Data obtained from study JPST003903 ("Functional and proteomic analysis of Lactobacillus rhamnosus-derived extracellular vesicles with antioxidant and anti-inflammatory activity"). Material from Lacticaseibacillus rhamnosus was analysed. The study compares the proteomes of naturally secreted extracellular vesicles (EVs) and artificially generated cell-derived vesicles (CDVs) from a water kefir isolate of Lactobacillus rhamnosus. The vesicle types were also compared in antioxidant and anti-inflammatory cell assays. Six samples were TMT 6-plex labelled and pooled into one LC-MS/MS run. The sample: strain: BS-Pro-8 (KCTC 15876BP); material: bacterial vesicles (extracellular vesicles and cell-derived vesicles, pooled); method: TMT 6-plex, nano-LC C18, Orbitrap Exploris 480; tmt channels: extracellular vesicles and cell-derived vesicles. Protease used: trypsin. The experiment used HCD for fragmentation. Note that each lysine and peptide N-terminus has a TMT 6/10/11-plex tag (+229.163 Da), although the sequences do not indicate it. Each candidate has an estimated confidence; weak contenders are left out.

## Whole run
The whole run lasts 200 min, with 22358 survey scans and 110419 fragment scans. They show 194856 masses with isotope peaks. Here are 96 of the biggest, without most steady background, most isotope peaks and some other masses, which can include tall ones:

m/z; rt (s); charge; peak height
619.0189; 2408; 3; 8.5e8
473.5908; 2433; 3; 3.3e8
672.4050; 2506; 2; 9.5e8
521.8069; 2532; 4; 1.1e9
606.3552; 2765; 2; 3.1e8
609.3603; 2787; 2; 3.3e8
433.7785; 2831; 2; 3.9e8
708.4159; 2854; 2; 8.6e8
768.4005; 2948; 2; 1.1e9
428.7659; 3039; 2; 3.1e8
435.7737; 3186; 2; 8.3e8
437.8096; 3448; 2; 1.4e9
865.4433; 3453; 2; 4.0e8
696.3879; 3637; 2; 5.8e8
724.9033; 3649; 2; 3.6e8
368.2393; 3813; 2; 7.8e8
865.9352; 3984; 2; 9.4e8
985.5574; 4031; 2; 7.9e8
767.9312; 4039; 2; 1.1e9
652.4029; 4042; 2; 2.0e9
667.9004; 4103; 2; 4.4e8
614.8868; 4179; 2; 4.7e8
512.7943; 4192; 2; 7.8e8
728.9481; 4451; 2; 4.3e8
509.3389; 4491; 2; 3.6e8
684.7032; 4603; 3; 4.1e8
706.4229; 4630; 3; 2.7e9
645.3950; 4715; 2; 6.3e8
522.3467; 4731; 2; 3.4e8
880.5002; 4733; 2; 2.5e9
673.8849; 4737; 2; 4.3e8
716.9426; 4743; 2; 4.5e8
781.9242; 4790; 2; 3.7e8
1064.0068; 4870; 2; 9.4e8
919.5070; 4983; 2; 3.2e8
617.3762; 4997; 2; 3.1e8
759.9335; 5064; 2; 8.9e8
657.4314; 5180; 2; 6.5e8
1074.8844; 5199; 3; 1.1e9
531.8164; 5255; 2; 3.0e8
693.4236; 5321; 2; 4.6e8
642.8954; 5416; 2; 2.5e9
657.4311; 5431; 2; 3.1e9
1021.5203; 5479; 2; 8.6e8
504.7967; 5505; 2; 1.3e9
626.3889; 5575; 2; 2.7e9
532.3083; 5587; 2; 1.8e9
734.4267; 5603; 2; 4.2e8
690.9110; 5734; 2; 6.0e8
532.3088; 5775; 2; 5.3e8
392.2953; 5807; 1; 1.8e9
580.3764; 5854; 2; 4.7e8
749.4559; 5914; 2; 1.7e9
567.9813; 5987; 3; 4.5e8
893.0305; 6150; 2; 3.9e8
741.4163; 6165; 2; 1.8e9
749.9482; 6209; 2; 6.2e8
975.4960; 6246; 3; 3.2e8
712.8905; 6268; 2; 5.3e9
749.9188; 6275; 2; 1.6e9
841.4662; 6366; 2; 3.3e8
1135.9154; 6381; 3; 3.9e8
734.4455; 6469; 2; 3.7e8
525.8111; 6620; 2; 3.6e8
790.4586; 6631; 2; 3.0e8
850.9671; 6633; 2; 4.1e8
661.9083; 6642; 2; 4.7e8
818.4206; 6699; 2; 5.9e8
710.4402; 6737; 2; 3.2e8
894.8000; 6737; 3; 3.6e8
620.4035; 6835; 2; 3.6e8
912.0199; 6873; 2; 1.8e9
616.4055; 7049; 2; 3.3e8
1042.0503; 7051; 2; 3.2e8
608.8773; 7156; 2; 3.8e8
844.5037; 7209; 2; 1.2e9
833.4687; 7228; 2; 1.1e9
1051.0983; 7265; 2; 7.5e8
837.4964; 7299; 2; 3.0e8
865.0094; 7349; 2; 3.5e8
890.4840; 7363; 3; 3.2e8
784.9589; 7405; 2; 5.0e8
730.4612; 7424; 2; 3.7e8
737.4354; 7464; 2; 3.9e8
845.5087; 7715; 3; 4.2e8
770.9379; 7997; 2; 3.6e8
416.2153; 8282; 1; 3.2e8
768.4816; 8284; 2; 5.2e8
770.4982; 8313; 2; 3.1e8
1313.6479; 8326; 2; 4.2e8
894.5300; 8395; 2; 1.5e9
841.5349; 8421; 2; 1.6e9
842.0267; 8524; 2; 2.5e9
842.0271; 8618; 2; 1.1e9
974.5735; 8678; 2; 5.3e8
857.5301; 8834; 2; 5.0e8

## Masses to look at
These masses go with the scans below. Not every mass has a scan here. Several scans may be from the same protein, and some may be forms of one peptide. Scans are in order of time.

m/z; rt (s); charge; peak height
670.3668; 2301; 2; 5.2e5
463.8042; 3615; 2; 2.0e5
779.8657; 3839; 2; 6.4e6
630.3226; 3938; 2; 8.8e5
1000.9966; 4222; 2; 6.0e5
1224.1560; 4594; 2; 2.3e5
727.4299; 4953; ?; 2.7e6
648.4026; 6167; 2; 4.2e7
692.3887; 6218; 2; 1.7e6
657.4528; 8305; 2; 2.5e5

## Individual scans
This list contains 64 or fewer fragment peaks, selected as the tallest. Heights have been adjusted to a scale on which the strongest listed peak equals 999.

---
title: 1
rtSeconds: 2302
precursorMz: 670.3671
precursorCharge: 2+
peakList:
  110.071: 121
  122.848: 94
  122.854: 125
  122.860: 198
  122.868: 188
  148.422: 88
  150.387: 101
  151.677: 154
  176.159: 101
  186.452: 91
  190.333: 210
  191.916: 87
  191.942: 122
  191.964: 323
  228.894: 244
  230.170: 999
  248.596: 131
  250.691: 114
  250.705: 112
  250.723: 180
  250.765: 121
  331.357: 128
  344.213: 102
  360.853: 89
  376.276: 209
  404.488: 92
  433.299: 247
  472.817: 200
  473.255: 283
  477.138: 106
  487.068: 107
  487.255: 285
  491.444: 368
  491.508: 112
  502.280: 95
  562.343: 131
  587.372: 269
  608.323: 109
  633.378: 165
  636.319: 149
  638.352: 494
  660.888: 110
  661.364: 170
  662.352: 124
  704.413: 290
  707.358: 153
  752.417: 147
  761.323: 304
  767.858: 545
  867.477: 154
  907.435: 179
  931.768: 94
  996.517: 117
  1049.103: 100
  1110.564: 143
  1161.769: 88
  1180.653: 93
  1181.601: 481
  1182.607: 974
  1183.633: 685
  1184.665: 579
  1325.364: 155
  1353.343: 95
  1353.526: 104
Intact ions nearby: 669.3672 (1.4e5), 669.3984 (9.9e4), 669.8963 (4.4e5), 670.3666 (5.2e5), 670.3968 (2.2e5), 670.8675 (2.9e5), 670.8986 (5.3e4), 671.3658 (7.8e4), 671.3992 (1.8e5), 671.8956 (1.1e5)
Top candidate: NEYAAEGK (near certain)
Peak identities:
  376.28 y1
  433.30 y2
  562.34 y3
  633.38 y4
  704.41 y5
  867.48 y6
  996.52 y7
  344.21 b1
  473.26 b2
  636.32 b3
  707.36 b4
  907.44 b6
  608.32 a3
  661.36 p-H2O²⁺
  230.17 tag ion

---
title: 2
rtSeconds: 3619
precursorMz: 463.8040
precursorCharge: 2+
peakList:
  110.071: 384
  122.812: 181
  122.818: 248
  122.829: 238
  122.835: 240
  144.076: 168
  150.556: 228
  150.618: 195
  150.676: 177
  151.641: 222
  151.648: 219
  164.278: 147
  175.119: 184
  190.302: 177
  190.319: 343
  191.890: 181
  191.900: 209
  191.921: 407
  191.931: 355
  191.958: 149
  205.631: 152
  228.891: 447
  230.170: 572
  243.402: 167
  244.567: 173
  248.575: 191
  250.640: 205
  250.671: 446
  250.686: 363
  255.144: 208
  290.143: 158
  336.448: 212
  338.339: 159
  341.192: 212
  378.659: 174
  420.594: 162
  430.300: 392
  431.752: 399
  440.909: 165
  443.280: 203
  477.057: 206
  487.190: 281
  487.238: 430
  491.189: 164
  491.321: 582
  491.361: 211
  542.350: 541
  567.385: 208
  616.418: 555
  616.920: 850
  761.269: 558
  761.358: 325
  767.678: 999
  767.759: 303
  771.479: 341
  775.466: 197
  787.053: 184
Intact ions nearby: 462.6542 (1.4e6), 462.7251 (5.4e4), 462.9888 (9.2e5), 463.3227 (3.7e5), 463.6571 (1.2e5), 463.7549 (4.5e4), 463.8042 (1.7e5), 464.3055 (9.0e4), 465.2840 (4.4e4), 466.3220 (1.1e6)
Top candidate: unidentified

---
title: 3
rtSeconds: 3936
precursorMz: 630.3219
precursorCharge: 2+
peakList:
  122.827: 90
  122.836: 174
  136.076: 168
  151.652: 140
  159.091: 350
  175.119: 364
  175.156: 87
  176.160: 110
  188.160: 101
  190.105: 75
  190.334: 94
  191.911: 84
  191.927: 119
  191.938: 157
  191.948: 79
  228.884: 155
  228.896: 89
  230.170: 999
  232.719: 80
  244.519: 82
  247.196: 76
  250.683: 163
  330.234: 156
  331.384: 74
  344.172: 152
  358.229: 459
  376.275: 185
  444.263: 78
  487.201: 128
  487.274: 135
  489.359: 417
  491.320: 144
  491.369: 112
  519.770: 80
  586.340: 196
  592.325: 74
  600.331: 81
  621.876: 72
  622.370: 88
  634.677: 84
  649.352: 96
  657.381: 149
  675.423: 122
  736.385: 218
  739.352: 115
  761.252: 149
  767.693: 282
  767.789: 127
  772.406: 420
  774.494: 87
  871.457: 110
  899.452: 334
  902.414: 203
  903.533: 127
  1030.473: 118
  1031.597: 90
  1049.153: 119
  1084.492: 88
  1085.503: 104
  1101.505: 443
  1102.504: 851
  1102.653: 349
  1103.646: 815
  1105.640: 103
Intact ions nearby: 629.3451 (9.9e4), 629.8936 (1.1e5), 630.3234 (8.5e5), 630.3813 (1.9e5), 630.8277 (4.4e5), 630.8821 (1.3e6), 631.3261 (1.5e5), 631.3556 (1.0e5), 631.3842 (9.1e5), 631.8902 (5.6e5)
Top candidate: QYAGSYWR (near certain)
Peak identities:
  175.12 y1
  739.35 y6
  902.41 y7
  358.23 b1
  592.33 b3
  649.35 b4
  736.39 b5
  899.45 b6
  344.17 y2-NH3
  330.23 a1
  871.46 a6
  136.08 Imm-Y
  159.09 Imm-W
  230.17 tag ion

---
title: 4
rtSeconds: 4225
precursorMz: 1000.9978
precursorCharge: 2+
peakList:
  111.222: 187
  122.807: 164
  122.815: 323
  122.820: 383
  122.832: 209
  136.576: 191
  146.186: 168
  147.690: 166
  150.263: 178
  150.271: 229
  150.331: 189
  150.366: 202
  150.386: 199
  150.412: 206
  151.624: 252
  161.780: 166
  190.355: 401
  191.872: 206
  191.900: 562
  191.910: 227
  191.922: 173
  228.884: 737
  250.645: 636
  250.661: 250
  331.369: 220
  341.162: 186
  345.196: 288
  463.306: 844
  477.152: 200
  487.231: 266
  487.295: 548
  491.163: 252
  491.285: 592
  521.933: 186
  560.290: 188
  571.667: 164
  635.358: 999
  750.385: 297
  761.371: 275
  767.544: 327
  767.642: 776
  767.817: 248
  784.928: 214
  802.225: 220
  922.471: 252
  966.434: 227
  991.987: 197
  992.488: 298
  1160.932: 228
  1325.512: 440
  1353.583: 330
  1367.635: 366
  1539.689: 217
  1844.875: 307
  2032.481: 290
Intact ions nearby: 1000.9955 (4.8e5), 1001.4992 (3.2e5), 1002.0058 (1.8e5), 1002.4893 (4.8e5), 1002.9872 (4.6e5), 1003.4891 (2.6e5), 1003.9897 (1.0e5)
Top candidate: DGSAGYGEITADGDSK (very likely)
Peak identities:
  463.31 y2
  635.36 y4
  750.39 y5
  922.47 y7
  345.20 b1
  560.29 b4
  966.43 b8
  991.99 p-H2O²⁺
  992.49 p-NH3²⁺

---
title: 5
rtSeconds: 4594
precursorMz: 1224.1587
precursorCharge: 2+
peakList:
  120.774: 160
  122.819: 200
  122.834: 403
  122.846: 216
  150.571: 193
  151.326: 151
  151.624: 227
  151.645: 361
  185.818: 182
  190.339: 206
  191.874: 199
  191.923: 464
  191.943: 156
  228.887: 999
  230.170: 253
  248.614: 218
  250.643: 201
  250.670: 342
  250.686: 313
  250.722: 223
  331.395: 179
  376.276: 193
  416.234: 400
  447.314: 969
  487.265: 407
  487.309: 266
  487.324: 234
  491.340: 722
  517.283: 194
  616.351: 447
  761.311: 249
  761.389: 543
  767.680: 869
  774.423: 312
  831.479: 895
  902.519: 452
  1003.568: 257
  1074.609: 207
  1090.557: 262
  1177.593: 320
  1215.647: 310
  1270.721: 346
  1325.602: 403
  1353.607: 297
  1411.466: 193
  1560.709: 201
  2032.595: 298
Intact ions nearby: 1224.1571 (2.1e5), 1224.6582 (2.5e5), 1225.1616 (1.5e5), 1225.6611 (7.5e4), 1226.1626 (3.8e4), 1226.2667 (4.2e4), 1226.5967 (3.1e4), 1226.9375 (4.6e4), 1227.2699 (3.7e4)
Top candidate: ADTVSATSQSPVATAPTADAK (near certain)
Peak identities:
  376.28 y1
  447.31 y2
  831.48 y6
  902.52 y7
  1003.57 y8
  1074.61 y9
  1270.72 y11
  416.23 b2
  517.28 b3
  616.35 b4
  774.42 b6
  1090.56 b9
  1177.59 b10
  1215.65 p-NH3²⁺
  230.17 tag ion

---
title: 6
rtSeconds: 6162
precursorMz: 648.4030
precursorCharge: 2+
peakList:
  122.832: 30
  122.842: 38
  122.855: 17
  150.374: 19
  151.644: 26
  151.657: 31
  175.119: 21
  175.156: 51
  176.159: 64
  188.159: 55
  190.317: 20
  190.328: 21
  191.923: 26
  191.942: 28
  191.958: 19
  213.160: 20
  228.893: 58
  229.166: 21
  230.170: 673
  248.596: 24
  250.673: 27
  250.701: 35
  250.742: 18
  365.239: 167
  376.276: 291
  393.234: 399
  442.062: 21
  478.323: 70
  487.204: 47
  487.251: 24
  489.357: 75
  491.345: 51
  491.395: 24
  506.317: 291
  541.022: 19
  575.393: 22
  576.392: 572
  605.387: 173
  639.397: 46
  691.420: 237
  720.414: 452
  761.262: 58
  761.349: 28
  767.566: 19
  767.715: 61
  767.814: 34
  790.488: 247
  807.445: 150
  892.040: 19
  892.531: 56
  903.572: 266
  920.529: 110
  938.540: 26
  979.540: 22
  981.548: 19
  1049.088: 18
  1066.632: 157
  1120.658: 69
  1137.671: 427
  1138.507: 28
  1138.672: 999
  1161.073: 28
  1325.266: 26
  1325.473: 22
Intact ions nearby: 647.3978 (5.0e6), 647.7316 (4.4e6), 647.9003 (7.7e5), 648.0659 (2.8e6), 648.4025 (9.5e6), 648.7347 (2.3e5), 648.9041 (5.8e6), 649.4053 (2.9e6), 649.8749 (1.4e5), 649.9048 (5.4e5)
Top candidate: YLVDSIK (near certain)
Peak identities:
  376.28 y1
  489.36 y2
  576.39 y3
  691.42 y4
  790.49 y5
  903.57 y6
  393.23 b1
  506.32 b2
  605.39 b3
  720.41 b4
  807.45 b5
  920.53 b6
  365.24 a1
  478.32 a2
  892.53 a6
  639.40 p-H2O²⁺
  213.16 internal LV
  230.17 tag ion

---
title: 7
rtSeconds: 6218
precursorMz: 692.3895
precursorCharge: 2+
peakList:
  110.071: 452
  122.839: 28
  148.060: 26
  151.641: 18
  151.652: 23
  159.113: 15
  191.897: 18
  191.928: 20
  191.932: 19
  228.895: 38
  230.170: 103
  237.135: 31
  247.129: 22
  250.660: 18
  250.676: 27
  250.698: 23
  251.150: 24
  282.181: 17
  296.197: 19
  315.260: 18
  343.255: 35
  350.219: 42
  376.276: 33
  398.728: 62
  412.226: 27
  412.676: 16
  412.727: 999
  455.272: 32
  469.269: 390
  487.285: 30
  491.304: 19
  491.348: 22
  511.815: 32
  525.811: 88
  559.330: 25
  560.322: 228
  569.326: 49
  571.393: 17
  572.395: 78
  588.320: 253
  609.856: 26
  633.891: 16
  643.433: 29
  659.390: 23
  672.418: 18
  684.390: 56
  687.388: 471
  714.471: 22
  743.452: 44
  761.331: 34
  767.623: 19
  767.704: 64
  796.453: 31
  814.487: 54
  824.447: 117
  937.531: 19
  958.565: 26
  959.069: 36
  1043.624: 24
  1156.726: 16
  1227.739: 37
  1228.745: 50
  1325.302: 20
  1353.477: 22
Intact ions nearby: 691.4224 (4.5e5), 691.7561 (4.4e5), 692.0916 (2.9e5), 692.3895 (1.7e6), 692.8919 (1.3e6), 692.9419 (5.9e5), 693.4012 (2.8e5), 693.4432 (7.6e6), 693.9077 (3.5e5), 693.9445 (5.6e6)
Top candidate: GVSDVHLISVE (near certain)
Peak identities:
  148.06 y1
  247.13 y2
  796.45 y7
  398.73 y7²⁺
  588.32 b4
  687.39 b5
  824.45 b6
  412.73 b6²⁺
  937.53 b7
  469.27 b7²⁺
  525.81 b8²⁺
  569.33 b9²⁺
  609.86 b10-H2O²⁺
  560.32 a4
  659.39 a5
  237.14 internal VH
  251.15 internal HL
  350.22 internal VHL
  110.07 Imm-H
  230.17 tag ion

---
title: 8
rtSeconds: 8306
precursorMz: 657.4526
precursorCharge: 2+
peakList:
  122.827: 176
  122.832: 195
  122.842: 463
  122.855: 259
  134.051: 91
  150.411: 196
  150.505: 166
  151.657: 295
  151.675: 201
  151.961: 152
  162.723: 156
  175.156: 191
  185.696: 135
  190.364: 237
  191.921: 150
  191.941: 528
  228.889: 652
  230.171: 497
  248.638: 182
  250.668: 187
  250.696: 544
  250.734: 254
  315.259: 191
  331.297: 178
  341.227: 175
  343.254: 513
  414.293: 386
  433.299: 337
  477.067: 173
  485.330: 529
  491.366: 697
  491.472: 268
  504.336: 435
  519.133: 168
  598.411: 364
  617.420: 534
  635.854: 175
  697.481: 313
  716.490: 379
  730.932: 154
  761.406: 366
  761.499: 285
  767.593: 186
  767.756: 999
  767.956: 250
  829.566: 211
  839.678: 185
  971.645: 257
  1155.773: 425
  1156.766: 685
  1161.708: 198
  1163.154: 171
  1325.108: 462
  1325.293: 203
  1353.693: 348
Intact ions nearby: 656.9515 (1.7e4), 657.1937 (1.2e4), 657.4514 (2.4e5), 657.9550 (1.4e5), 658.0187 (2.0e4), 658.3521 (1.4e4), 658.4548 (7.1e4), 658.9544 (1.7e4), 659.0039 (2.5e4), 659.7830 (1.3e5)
Top candidate: LAALVLAGK (near certain)
Peak identities:
  433.30 y2
  504.34 y3
  617.42 y4
  716.49 y5
  829.57 y6
  971.65 y8
  343.25 b1
  414.29 b2
  485.33 b3
  598.41 b4
  697.48 b5
  315.26 a1
  230.17 tag ion

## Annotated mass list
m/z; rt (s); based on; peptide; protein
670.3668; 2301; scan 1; NEYAAEGK; ASCH domain-containing protein (A0AAP8J0B5)
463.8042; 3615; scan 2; no label; -
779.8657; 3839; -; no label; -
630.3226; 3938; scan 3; QYAGSYWR; Zinc-ribbon domain-containing protein (A0A839HLU3)
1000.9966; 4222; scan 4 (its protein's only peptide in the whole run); DGSAGYGEITADGDSK; Lipoprotein (A0A7Y7QHU6) (rests on one peptide)
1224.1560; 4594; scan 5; ADTVSATSQSPVATAPTADAK; Zinc-ribbon domain-containing protein (A0A839HLU3)
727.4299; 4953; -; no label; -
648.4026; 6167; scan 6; YLVDSIK; Zinc-ribbon domain-containing protein (A0A839HLU3)
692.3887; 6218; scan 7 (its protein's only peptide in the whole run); GVSDVHLISVE; UPF0735 ACT domain-containing protein BWR10_04875 (A0A0D6UBH9) (rests on one peptide)
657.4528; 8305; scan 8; LAALVLAGK; ASCH domain-containing protein (A0AAP8J0B5)

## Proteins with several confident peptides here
- Scans 1 and 8: 2 peptides of ASCH domain-containing protein (CYJ91_07055, A0AAP8J0B5). These scans cover residues 35-43 and 121-128 of its 148 residues.
- Scans 3, 5 and 6: 3 peptides of Zinc-ribbon domain-containing protein (H0N82_09460, A0A839HLU3). These scans cover residues 47-67 and 138-152 of its 348 residues.